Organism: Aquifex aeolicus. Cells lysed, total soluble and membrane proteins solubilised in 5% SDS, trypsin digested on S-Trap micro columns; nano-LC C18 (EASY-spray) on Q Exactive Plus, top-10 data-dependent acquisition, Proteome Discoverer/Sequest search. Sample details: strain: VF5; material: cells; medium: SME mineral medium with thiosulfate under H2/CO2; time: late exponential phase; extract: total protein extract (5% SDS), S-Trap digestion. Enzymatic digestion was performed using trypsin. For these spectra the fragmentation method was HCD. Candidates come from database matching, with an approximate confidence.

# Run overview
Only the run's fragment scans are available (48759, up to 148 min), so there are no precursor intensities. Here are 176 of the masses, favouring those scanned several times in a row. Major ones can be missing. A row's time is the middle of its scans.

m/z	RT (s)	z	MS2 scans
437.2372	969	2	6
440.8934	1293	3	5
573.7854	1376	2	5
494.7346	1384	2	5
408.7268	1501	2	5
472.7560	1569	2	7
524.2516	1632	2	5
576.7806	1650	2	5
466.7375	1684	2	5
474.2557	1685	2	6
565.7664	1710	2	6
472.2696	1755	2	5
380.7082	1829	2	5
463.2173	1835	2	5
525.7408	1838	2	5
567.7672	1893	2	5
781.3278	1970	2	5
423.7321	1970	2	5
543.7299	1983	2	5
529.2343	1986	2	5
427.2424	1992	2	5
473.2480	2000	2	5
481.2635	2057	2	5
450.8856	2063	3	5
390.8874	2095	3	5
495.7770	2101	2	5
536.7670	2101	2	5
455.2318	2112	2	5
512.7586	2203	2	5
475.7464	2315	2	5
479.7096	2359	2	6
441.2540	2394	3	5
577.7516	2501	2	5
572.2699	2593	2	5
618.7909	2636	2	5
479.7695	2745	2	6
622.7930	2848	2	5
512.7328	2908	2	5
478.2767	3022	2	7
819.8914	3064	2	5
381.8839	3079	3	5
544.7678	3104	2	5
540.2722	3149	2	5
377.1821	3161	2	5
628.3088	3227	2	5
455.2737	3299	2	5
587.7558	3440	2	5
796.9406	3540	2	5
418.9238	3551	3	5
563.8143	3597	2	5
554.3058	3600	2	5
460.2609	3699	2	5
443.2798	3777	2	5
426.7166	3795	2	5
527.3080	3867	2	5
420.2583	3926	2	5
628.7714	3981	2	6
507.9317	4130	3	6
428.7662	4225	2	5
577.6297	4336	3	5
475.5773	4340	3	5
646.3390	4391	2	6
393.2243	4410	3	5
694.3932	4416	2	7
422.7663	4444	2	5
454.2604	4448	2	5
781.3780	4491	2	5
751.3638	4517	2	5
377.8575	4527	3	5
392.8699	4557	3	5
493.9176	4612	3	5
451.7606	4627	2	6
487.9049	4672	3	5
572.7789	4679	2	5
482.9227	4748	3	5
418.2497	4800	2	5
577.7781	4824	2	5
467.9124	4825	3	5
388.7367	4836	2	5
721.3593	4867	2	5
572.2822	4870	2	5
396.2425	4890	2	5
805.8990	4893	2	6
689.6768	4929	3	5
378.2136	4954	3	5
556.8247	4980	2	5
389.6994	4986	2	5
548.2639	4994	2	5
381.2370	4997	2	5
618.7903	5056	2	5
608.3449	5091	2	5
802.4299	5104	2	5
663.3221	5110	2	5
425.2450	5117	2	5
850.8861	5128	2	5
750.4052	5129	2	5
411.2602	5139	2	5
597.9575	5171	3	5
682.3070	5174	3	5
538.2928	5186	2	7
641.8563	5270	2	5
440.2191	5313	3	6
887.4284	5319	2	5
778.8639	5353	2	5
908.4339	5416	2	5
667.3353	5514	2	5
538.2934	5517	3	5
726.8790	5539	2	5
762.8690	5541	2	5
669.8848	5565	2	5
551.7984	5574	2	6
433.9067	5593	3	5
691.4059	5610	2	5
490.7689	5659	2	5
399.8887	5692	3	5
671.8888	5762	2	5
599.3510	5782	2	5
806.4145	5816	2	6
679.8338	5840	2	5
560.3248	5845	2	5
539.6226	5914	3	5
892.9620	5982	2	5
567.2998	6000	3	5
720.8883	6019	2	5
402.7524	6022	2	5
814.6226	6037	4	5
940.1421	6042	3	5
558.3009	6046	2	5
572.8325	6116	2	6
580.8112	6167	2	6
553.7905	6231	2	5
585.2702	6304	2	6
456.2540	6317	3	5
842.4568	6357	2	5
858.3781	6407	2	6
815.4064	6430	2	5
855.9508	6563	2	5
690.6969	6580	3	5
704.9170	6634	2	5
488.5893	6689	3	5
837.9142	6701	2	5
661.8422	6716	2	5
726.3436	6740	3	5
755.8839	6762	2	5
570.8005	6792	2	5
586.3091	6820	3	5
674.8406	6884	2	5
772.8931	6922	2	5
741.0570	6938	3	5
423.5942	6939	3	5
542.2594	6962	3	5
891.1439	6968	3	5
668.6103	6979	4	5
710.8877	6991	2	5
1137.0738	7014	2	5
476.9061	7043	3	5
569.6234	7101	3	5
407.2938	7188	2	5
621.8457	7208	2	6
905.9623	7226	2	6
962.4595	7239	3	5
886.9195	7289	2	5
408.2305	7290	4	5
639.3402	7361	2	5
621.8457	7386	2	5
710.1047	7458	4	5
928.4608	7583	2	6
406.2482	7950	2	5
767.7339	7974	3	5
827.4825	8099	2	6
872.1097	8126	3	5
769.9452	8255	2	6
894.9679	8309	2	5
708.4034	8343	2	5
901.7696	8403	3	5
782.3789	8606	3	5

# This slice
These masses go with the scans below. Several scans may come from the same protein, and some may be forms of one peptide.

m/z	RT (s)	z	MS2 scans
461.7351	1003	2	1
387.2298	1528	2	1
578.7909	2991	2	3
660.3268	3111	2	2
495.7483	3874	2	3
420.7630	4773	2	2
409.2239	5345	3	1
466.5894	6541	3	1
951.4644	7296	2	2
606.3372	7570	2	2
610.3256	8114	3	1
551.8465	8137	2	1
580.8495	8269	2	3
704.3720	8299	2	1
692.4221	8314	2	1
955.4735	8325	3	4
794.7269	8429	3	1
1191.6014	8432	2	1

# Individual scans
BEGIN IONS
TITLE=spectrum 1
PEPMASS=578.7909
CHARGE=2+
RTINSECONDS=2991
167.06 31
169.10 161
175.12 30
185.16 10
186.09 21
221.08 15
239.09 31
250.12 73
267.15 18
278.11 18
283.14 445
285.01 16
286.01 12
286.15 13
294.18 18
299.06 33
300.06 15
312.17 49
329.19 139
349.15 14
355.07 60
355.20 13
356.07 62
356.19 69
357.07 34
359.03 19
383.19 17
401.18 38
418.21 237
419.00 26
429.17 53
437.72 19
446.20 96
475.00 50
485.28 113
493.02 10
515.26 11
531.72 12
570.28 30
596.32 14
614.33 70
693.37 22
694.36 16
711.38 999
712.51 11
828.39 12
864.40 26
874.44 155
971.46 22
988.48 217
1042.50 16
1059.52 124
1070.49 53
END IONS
Assigned peaks:
169.10,b2
175.12,y1
186.09,internal-AN
250.12,internal-NY-CO
278.11,internal-NY
283.14,b3
312.17,y3-NH3
329.19,y3
349.15,internal-ANY
356.19,y7^2
383.19,internal-PEGV
418.21,a4
429.17,b4-NH3
437.72,y8^2
446.20,b4
485.28,y5
570.28,precursor-NH3^2
596.32,y6-H2O
614.33,y6
693.37,y7-H2O
694.36,y7-NH3
711.38,y7
828.39,b8
874.44,y8
971.46,y9-NH3
988.48,y9
1042.50,y10-NH3
1059.52,y10
Match: PANYPEGVPGR (prob. 0.99)
Protein: TIGR00282 family metallophosphoesterase (aq_1794, O67663)

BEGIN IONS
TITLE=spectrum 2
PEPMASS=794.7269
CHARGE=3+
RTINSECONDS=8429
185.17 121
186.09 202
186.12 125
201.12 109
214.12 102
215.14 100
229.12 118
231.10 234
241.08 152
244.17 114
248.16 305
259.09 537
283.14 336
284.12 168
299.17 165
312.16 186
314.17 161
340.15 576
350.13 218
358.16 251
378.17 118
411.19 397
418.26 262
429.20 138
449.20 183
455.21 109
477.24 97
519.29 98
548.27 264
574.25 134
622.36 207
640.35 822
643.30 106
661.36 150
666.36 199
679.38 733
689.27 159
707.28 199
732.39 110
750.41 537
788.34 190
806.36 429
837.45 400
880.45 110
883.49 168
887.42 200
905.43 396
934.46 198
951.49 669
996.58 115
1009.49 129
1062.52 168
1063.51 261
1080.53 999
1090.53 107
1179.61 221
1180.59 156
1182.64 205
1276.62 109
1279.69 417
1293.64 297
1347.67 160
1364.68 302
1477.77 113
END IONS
Assigned peaks:
186.09,internal-AN
186.12,internal-NV-CO
201.12,y4-NH3^2
214.12,internal-NV
215.14,internal-IT
229.12,internal-EV
231.10,a2
241.08,b2-H2O
248.16,y2
259.09,b2
299.17,internal-IAN
314.17,internal-DVV
340.15,b3-H2O
350.13,internal-AYD
358.16,b3
378.17,internal-YDV
411.19,b4-H2O
418.26,y4
429.20,b4
449.20,internal-VAYD
477.24,internal-YDVV
574.25,b5-H2O
622.36,y6
679.38,y7
689.27,b6-H2O
707.28,b6
750.41,y8
788.34,b7-H2O
806.36,b7
837.45,y9
887.42,b8-H2O
905.43,b8
934.46,y10-NH3
951.49,y10
1062.52,y11-H2O
1063.51,y11-NH3
1080.53,y11
1179.61,y12
1276.62,y13-NH3
1293.64,y13
1347.67,y14-NH3
1364.68,y14
1477.77,y15
Match: EEVAYDVVIANVENSAGGFGITK (prob. 0.90)
Protein: TIGR00282 family metallophosphoesterase (aq_1794, O67663)

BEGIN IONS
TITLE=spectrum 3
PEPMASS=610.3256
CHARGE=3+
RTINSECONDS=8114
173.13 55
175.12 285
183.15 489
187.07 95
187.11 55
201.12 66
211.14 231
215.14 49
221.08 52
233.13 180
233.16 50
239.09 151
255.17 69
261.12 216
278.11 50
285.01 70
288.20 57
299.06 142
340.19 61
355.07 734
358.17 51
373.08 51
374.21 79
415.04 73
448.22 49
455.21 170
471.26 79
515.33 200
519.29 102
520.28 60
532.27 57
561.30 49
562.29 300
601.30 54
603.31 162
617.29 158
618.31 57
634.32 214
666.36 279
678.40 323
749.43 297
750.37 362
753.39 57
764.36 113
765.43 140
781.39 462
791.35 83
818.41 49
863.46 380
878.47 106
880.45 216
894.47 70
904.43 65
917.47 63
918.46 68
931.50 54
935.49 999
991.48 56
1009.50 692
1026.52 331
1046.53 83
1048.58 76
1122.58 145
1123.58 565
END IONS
Assigned peaks:
175.12,y1
288.20,y2
340.19,b3-NH3
515.33,y4
520.28,b4
617.29,b5-NH3
634.32,b5
678.40,y5
749.43,y6
753.39,a6
764.36,b6-NH3
781.39,b6
878.47,y7
894.47,b7
917.47,y8-H2O
918.46,y8-NH3
935.49,y8
1048.58,y9
Match: KEVYNFIGEAYNLLR (prob. 0.99)
Protein: TIGR00282 family metallophosphoesterase (aq_1794, O67663)

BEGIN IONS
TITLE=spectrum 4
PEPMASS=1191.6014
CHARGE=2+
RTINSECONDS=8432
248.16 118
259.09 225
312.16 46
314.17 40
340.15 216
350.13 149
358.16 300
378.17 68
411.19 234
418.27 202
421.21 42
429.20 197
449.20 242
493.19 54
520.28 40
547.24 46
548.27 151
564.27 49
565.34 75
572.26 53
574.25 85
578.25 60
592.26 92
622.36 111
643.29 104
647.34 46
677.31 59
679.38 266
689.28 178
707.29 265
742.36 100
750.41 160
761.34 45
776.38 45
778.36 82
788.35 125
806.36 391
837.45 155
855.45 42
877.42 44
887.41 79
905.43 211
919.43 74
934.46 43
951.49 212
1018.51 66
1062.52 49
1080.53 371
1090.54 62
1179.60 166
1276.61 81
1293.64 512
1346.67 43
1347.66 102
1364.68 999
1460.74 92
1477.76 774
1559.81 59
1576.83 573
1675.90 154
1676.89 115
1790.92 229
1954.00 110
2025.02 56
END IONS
Same neutral mass as scan 2, at another charge and at about the same time. Shared peaks include that scan's y8, y9, y10, y11, y12, y13, y14 and y15.
Assigned peaks:
248.16,y2
259.09,b2
314.17,internal-DVV
340.15,b3-H2O
350.13,internal-AYD
358.16,b3
378.17,internal-YDV
411.19,b4-H2O
418.27,y4
429.20,b4
449.20,internal-VAYD
564.27,a5
565.34,y5
574.25,b5-H2O
592.26,b5
622.36,y6
679.38,y7
689.28,b6-H2O
707.29,b6
750.41,y8
778.36,a7
788.35,b7-H2O
806.36,b7
837.45,y9
887.41,b8-H2O
905.43,b8
934.46,y10-NH3
951.49,y10
1018.51,b9
1062.52,y11-H2O
1080.53,y11
1179.60,y12
1276.61,y13-NH3
1293.64,y13
1346.67,y14-H2O
1347.66,y14-NH3
1364.68,y14
1460.74,y15-NH3
1477.76,y15
1559.81,y16-NH3
1576.83,y16
1675.90,y17
1790.92,y18
1954.00,y19
2025.02,y20
Match: EEVAYDVVIANVENSAGGFGITK (prob. 0.90)
Protein: TIGR00282 family metallophosphoesterase (aq_1794, O67663)

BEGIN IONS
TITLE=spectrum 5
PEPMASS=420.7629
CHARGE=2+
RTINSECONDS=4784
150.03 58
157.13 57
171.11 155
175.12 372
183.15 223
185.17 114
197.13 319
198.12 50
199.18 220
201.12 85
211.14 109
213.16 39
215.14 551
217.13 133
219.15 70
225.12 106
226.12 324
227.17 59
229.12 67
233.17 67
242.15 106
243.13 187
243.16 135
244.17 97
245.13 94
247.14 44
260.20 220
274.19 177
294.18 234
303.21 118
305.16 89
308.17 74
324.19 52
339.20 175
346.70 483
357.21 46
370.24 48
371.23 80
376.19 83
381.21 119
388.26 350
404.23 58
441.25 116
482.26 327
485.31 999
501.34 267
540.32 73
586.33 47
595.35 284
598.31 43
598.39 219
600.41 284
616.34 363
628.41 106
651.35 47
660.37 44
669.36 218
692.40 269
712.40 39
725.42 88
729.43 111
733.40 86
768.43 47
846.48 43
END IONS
Assigned peaks:
215.14,a2
225.12,b2-H2O
243.13,b2
243.16,y4^2
260.20,y2
339.20,internal-LPQ
370.24,y3-H2O
371.23,y3-NH3
388.26,y3
485.31,y4
598.39,y5
Match: ELLPQLK (prob. 0.95)
Protein: TIGR00282 family metallophosphoesterase (aq_1794, O67663)

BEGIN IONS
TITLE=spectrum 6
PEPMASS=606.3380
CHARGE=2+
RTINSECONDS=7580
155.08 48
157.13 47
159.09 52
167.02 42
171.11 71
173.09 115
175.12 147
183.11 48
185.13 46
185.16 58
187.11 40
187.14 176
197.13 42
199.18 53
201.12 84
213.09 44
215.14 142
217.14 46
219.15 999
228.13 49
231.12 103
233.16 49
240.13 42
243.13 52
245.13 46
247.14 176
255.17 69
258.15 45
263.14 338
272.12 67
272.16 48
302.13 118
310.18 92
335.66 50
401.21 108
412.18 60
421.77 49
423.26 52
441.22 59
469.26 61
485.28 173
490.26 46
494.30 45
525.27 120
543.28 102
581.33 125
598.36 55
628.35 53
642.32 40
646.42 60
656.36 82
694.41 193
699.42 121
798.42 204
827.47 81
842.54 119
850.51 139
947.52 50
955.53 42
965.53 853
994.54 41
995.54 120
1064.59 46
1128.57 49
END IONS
Assigned peaks:
219.15,a2
247.14,b2
272.12,internal-VN[Deamidated]G
272.16,internal-LSA
310.18,y2
423.26,y3
494.30,y4
581.33,y5
694.41,y6
850.51,y8
947.52,y9-H2O
965.53,y9
1064.59,y10
Match: FVN[Deamidated]GVLSAIYK (prob. 0.99)
Protein: Transcription antitermination protein NusB (nusB, O66530)

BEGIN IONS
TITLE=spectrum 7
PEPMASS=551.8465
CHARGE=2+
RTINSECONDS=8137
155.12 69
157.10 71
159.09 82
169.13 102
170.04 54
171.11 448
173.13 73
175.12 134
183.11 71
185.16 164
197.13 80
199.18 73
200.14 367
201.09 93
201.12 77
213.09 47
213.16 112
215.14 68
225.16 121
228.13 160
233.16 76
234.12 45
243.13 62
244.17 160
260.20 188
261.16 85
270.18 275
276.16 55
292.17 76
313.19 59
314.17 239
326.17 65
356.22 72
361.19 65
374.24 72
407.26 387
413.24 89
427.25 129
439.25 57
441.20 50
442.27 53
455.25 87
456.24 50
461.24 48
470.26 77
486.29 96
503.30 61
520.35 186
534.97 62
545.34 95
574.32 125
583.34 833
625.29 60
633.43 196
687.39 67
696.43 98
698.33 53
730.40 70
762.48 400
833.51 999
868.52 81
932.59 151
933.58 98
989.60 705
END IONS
Assigned peaks:
157.10,internal-GV
171.11,b2
201.09,internal-AE
215.14,internal-EL-CO
228.13,internal-GVA
233.16,internal-IF-CO
243.13,internal-EL
260.20,y2
261.16,internal-IF
270.18,b3
314.17,internal-AEL
356.22,internal-ELI
407.26,y3
413.24,internal-VAEL
427.25,internal-AELI
442.27,a5
470.26,b5
520.35,y4
583.34,b6
633.43,y5
696.43,b7
762.48,y6
833.51,y7
932.59,y8
989.60,y9
Match: LGVAELIFLK (prob. 0.99)
Protein: Transcription antitermination protein NusB (nusB, O66530)

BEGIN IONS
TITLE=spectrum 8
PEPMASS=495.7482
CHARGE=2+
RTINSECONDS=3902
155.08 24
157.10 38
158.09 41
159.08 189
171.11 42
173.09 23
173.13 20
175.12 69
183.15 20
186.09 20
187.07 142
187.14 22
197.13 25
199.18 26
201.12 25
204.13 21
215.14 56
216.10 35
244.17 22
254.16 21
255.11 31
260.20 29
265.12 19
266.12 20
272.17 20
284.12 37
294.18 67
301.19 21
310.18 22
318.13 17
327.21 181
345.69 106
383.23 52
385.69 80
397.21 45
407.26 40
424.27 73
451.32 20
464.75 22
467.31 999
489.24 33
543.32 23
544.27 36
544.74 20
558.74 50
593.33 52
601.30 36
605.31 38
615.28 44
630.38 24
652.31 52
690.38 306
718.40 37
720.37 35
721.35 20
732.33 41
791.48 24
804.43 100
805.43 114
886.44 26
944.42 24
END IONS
Assigned peaks:
159.08,a2
187.07,b2
284.12,internal-PGE
294.18,y2
345.69,y6^2
397.21,internal-PGEL
407.26,y3
544.27,internal-PGELF
593.33,y5
690.38,y6
804.43,y7
Match: GENPGELFK (prob. 0.99)
Protein: Transcription antitermination protein NusB (nusB, O66530)

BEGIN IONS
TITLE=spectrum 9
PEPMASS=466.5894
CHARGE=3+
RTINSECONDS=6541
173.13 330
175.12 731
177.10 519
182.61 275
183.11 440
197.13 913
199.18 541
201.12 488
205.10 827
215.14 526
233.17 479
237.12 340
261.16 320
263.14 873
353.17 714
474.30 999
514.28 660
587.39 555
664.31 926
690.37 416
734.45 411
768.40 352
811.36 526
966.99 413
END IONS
Assigned peaks:
175.12,y1
474.30,y4
587.39,y5
664.31,b5
734.45,y6
Match: RDQTYFLSLVR (prob. 0.90)
Protein: tRNA-specific 2-thiouridylase MnmA (mnmA, O67274)

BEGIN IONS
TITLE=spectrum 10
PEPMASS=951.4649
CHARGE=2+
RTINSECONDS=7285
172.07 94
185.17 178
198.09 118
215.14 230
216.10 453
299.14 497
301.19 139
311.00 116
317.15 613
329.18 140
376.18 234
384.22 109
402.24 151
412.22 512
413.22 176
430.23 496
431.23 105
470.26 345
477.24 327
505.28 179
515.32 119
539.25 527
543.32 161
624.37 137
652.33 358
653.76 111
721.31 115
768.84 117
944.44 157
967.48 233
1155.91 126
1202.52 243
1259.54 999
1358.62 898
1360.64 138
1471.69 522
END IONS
Assigned peaks:
198.09,b2-H2O
215.14,internal-TL
216.10,b2
299.14,b3-H2O
317.15,b3
329.18,internal-NTL
376.18,y3
402.24,a4
412.22,b4-H2O
430.23,b4
515.32,a5
539.25,y4
543.32,b5
624.37,b6-H2O
652.33,y5
944.44,y7
1202.52,y9
1259.54,y10
1358.62,y11
1471.69,y12
Match: TNTLIVGEEEYLYNDK with an M+1 precursor (prob. 0.99)
Protein: tRNA-specific 2-thiouridylase MnmA (mnmA, O67274)

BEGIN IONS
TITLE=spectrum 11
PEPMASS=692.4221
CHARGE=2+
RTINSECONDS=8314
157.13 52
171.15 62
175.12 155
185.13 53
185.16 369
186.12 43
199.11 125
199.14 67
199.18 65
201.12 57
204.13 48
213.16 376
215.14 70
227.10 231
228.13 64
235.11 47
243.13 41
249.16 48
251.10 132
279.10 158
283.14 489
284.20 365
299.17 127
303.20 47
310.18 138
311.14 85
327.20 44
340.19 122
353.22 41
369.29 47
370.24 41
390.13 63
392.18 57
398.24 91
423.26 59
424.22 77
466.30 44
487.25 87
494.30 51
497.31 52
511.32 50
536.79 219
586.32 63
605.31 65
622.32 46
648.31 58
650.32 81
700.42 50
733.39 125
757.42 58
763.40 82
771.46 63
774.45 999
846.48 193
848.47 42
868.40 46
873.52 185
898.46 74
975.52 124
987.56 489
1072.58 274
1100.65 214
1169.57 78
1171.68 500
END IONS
Assigned peaks:
157.13,internal-AL-CO
175.12,y1
185.13,internal-AL
185.16,a2
213.16,b2
215.14,internal-EL-CO
228.13,internal-LN
243.13,internal-EL
284.20,b3
299.17,internal-ALN
327.20,internal-LNV
398.24,internal-VALN
487.25,internal-PFEL
494.30,b5-NH3
511.32,b5
757.42,y6-NH3
774.45,y6
873.52,y7
987.56,y8
1100.65,y9
1171.68,y10
Match: IVALNVPFELLR (prob. 0.99)
Protein: Haem-binding uptake Tiki superfamily ChaN domain-containing protein (aq_1477, O67454)

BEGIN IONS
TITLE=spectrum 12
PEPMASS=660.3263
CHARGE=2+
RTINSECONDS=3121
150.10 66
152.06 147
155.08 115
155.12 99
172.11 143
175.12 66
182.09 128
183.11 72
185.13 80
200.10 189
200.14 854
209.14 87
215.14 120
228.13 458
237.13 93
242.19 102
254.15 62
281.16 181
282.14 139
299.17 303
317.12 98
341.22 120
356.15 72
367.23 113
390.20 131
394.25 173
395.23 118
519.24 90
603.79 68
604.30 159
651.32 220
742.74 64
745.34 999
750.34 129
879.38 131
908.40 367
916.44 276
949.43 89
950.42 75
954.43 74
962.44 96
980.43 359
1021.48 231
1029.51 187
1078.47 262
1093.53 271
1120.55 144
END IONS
Assigned peaks:
172.11,a2
182.09,b2-H2O
200.10,b2
281.16,b3-H2O
282.14,b3-NH3
299.17,b3
356.15,internal-PEE
390.20,y3
394.25,b4-H2O
395.23,b4-NH3
519.24,y4
651.32,precursor-H2O^2
745.34,y6
908.40,y7
1021.48,y8
1120.55,y9
Match: QAVLYPEENEK (prob. 0.99)
Protein: Haem-binding uptake Tiki superfamily ChaN domain-containing protein (aq_1477, O67454)

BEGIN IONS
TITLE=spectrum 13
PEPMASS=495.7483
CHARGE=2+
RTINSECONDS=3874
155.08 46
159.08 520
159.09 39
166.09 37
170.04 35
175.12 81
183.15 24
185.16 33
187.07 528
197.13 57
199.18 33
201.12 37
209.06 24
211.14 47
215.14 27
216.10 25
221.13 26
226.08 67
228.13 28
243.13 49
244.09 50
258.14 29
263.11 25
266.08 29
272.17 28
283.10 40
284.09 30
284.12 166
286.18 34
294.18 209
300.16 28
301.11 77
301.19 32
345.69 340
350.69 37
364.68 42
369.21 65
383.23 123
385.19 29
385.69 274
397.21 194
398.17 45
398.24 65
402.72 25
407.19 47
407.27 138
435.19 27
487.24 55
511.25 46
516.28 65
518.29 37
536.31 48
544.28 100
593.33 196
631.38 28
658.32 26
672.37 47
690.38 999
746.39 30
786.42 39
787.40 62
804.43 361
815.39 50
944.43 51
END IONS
The same precursor as scan 8 and at about the same time. Shared peaks include scan 8's b2, y2, y3, y5, y6, y6^2 and y7.
Assigned peaks:
155.08,internal-PG
159.08,a2
187.07,b2
215.14,internal-EL-CO
216.10,internal-EN-CO
226.08,internal-EN-H2O
243.13,internal-EL
244.09,internal-EN
283.10,b3-H2O
284.09,b3-NH3
284.12,internal-PGE
294.18,y2
300.16,internal-GEL
301.11,b3
345.69,y6^2
397.21,internal-PGEL
398.17,b4
402.72,y7^2
407.27,y3
487.24,precursor-NH3^2
536.31,y4
544.28,internal-PGELF
593.33,y5
672.37,y6-H2O
690.38,y6
786.42,y7-H2O
787.40,y7-NH3
804.43,y7
Match: GENPGELFK (prob. 0.99)
Protein: Transcription antitermination protein NusB (nusB, O66530)

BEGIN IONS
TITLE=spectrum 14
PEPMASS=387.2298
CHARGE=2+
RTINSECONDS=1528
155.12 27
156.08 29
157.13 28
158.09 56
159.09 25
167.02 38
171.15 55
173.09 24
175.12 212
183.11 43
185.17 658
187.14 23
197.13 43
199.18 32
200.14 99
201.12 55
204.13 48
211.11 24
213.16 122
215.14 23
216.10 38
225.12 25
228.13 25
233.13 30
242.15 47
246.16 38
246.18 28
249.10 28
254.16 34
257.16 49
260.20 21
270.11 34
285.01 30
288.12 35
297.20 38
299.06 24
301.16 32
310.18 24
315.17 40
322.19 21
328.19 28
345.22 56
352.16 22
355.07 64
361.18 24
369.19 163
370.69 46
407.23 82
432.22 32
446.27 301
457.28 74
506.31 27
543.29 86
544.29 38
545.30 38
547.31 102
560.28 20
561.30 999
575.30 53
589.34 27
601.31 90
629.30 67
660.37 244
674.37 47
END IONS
Assigned peaks:
158.09,y1-NH3
173.09,internal-TA
175.12,y1
185.17,a2
213.16,b2
257.16,y2-NH3
270.11,internal-DTA-H2O
288.12,internal-DTA
310.18,b3-H2O
345.22,y3
446.27,y4
543.29,y5-H2O
561.30,y5
660.37,y6
Match: LVDTAVR (prob. 0.99)
Protein: Transcription antitermination protein NusB (nusB, O66530)

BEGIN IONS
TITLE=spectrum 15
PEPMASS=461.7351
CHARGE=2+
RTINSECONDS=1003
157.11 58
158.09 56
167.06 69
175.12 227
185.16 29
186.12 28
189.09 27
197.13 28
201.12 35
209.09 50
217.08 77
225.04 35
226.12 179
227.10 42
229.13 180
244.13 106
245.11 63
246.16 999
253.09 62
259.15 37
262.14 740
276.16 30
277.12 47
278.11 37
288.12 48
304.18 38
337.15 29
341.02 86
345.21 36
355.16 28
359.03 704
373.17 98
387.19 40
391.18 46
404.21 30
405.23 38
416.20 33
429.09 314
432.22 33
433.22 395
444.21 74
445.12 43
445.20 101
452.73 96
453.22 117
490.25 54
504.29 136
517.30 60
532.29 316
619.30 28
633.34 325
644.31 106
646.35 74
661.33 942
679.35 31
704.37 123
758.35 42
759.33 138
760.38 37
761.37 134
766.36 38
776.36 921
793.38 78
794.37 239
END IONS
Assigned peaks:
244.13,y2-H2O
245.11,y2-NH3
262.14,y2
277.12,internal-FE
304.18,b2
373.17,y3-H2O
391.18,y3
405.23,a3
433.22,b3
452.73,precursor-H2O^2
453.22,precursor-NH3^2
490.25,y4
504.29,a4
532.29,b4
619.30,y5
633.34,a5
644.31,b5-NH3
661.33,b5
758.35,b6-H2O
759.33,b6-NH3
766.36,y6
776.36,b6
Match: RFEVEDK (prob. 0.99)
Protein: TIGR00282 family metallophosphoesterase (aq_1794, O67663)

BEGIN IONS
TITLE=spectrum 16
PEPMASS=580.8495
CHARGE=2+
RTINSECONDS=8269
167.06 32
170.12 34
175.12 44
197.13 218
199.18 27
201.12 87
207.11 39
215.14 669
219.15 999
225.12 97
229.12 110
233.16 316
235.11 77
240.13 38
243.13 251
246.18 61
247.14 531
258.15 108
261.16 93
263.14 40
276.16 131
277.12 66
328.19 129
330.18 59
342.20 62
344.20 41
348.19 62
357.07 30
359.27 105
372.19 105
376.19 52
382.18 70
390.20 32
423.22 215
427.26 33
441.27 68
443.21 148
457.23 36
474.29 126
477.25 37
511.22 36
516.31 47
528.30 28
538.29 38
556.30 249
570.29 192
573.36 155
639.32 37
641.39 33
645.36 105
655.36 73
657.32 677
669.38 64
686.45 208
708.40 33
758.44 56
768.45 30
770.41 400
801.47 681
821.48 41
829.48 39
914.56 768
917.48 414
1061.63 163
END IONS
Assigned peaks:
219.15,a2
246.18,y2
247.14,b2
328.19,internal-DIV
342.20,internal-IDI
359.27,y3
376.19,internal-FID
427.26,internal-VDLV
441.27,internal-IDIV
443.21,internal-DIVD
474.29,y4
573.36,y5
686.45,y6
801.47,y7
914.56,y8
1061.63,y9
Match: VFIDIVDLVK (prob. 0.99)
Protein: Transcription antitermination protein NusB (nusB, O66530)
Apparently also in the isolation window: ELFLSFFEK (2+), giving b2 243.13, y2 276.16, b3 390.20, y3 423.22, y4 570.29, y5 657.32, y6 770.41, y7 917.48

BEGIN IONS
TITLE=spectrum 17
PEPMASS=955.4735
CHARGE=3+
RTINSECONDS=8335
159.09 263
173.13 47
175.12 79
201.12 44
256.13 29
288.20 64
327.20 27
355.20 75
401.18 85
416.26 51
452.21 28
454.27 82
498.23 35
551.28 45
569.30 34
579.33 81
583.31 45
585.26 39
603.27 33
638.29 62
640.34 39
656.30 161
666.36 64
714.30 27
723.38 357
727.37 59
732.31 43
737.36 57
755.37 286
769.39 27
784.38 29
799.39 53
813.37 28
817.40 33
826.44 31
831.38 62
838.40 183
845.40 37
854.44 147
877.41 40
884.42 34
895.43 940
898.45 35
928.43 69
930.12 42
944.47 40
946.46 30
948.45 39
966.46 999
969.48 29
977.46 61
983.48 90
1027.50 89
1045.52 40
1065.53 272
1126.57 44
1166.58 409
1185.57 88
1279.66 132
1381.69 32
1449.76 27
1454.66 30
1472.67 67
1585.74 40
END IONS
Assigned peaks: no assignments
Match: none found

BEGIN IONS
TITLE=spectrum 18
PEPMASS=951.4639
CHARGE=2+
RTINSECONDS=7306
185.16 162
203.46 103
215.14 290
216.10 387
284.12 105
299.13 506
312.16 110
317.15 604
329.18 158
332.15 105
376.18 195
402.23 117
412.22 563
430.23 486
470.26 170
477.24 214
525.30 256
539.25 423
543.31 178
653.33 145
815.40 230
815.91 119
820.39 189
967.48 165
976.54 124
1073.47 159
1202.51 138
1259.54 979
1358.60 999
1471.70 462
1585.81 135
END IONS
Assigned peaks:
215.14,internal-TL
216.10,b2
299.13,b3-H2O
317.15,b3
329.18,internal-NTL
376.18,y3
402.23,a4
412.22,b4-H2O
430.23,b4
525.30,b5-H2O
539.25,y4
543.31,b5
815.40,y6
1073.47,y8
1202.51,y9
1259.54,y10
1358.60,y11
1471.70,y12
Match: TNTLIVGEEEYLYNDK with an M+1 precursor (prob. 0.99)
Protein: tRNA-specific 2-thiouridylase MnmA (mnmA, O67274)

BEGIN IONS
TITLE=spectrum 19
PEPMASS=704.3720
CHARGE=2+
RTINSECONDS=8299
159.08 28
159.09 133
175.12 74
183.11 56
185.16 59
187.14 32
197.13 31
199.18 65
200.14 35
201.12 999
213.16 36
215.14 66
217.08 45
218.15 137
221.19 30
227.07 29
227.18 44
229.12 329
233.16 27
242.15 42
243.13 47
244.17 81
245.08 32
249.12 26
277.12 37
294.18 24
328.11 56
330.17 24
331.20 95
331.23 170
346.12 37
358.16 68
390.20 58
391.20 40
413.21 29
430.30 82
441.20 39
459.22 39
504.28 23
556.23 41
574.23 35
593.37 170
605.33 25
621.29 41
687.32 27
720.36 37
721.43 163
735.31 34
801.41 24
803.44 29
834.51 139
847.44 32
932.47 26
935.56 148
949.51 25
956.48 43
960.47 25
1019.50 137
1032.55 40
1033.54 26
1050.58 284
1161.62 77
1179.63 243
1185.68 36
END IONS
Assigned peaks:
185.16,internal-VL-CO
187.14,internal-TL-CO
197.13,internal-TL-H2O
200.14,y2-H2O
201.12,a2
213.16,internal-VL
215.14,internal-TL
217.08,internal-DT
218.15,y2
227.07,internal-ED-H2O
229.12,b2
242.15,internal-LQ
243.13,internal-LE
245.08,internal-ED
328.11,internal-EDT-H2O
330.17,a3
331.23,y3
346.12,internal-EDT
358.16,b3
391.20,internal-QYV
430.30,y4
556.23,b5-H2O
574.23,b5
593.37,y5
687.32,b6
721.43,y6
834.51,y7
935.56,y8
1050.58,y9
1161.62,y10-H2O
1179.63,y10
Match: DLEDTLQYVLAK (prob. 0.99)
Protein: Ribonuclease VapC1 (vapC1, O66399)

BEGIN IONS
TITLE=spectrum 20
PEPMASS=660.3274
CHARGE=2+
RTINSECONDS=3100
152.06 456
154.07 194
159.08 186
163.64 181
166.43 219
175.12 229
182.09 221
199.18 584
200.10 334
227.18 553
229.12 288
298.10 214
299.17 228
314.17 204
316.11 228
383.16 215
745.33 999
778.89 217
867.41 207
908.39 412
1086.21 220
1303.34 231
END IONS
Same precursor as scan 12 and at about the same time. Shared peaks include that scan's b2, b3, y6 and y7.
Assigned peaks:
182.09,b2-H2O
200.10,b2
299.17,b3
745.33,y6
908.39,y7
Match: QAVLYPEENEK (prob. 0.90)
Protein: Haem-binding uptake Tiki superfamily ChaN domain-containing protein (aq_1477, O67454)

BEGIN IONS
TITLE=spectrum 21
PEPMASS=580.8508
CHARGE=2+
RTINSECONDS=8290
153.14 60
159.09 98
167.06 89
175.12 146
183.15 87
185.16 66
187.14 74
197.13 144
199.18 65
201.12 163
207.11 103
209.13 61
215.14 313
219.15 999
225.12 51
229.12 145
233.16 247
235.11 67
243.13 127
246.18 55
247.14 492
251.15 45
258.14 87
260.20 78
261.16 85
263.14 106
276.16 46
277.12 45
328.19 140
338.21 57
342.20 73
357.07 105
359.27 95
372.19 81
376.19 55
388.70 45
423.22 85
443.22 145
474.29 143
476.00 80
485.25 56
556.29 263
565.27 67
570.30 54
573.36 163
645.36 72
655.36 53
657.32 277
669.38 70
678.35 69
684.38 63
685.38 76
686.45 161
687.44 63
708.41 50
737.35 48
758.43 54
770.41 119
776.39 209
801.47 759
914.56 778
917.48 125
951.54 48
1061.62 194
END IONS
The same precursor as scan 16 and at about the same time. Shared peaks include that scan's y2, y3, y4, y5, y6, y7, y8 and y9.
Assigned peaks:
201.12,internal-ID-CO
219.15,a2
229.12,internal-ID
233.16,internal-FI-CO
246.18,y2
247.14,b2
261.16,internal-FI
328.19,internal-DIV
342.20,internal-IDI
359.27,y3
376.19,internal-FID
443.22,internal-DIVD
474.29,y4
573.36,y5
686.45,y6
801.47,y7
914.56,y8
1061.62,y9
Match: VFIDIVDLVK (prob. 0.99)
Protein: Transcription antitermination protein NusB (nusB, O66530)
Apparently also in the isolation window: ELFLSFFEK (2+), giving b2 243.13, y2 276.16, y3 423.22, y4 570.30, y5 657.32, y6 770.41, y7 917.48

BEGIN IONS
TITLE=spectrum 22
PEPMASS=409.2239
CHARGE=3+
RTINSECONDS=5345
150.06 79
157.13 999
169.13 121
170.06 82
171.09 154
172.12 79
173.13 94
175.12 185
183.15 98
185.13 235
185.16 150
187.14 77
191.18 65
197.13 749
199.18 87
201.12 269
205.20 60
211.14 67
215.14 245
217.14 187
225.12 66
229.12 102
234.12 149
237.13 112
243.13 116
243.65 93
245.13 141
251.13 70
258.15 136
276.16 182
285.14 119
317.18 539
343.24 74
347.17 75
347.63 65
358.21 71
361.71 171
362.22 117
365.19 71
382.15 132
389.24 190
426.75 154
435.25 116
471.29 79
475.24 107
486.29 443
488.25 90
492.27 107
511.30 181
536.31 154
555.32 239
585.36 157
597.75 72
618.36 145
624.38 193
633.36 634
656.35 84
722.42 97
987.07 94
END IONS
Assigned peaks:
215.14,a2
225.12,b2-H2O
243.13,b2
243.65,y4^2
258.15,y2-H2O
276.16,y2
361.71,y6^2
389.24,y3
435.25,y7^2
486.29,y4
492.27,y8^2
585.36,y5
722.42,y6
Match: EINFHVPLEK (prob. 0.99)
Protein: tRNA-specific 2-thiouridylase MnmA (mnmA, O67274)

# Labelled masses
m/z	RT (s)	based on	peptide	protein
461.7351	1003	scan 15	RFEVEDK	TIGR00282 family metallophosphoesterase (O67663)
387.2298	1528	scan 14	LVDTAVR	nusB
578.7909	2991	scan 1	PANYPEGVPGR	TIGR00282 family metallophosphoesterase (O67663)
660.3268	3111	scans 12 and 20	QAVLYPEENEK	Haem-binding uptake Tiki superfamily ChaN domain-containing protein (O67454)
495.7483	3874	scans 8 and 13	GENPGELFK	nusB
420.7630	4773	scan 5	ELLPQLK	TIGR00282 family metallophosphoesterase (O67663)
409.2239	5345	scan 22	EINFHVPLEK	mnmA
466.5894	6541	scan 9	RDQTYFLSLVR	mnmA
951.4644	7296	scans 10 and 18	TNTLIVGEEEYLYNDK with an M+1 precursor	mnmA
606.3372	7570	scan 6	FVN[Deamidated]GVLSAIYK	nusB
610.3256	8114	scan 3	KEVYNFIGEAYNLLR	TIGR00282 family metallophosphoesterase (O67663)
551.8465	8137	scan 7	LGVAELIFLK	nusB
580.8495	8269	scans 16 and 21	VFIDIVDLVK	nusB
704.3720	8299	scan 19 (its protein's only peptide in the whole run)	DLEDTLQYVLAK	vapC1 (rests on one peptide)
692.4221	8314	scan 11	IVALNVPFELLR	Haem-binding uptake Tiki superfamily ChaN domain-containing protein (O67454)
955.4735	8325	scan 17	unknown	-
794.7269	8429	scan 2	EEVAYDVVIANVENSAGGFGITK	TIGR00282 family metallophosphoesterase (O67663)
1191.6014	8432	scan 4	EEVAYDVVIANVENSAGGFGITK	TIGR00282 family metallophosphoesterase (O67663)

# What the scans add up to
- Scans 1, 2, 3, 4, 5 and 15: 5 peptides of TIGR00282 family metallophosphoesterase (aq_1794, O67663). These scans cover residues 20-49, 73-98 and 225-231 of its 260 residues.
- Scans 6, 7, 8, 13, 14, 16 and 21: 5 peptides of Transcription antitermination protein NusB (nusB, O66530). These scans cover residues 22-30, 50-56, 87-96, 103-112 and 122-132 of its 148 residues.
- Scans 9, 10, 18 and 22: 3 peptides of tRNA-specific 2-thiouridylase MnmA (mnmA, O67274). These scans cover residues 150-160, 264-279 and 284-293 of its 356 residues.
- Scans 11, 12 and 20: 2 peptides of Haem-binding uptake Tiki superfamily ChaN domain-containing protein (aq_1477, O67454). These scans cover residues 129-140 and 240-250 of its 273 residues.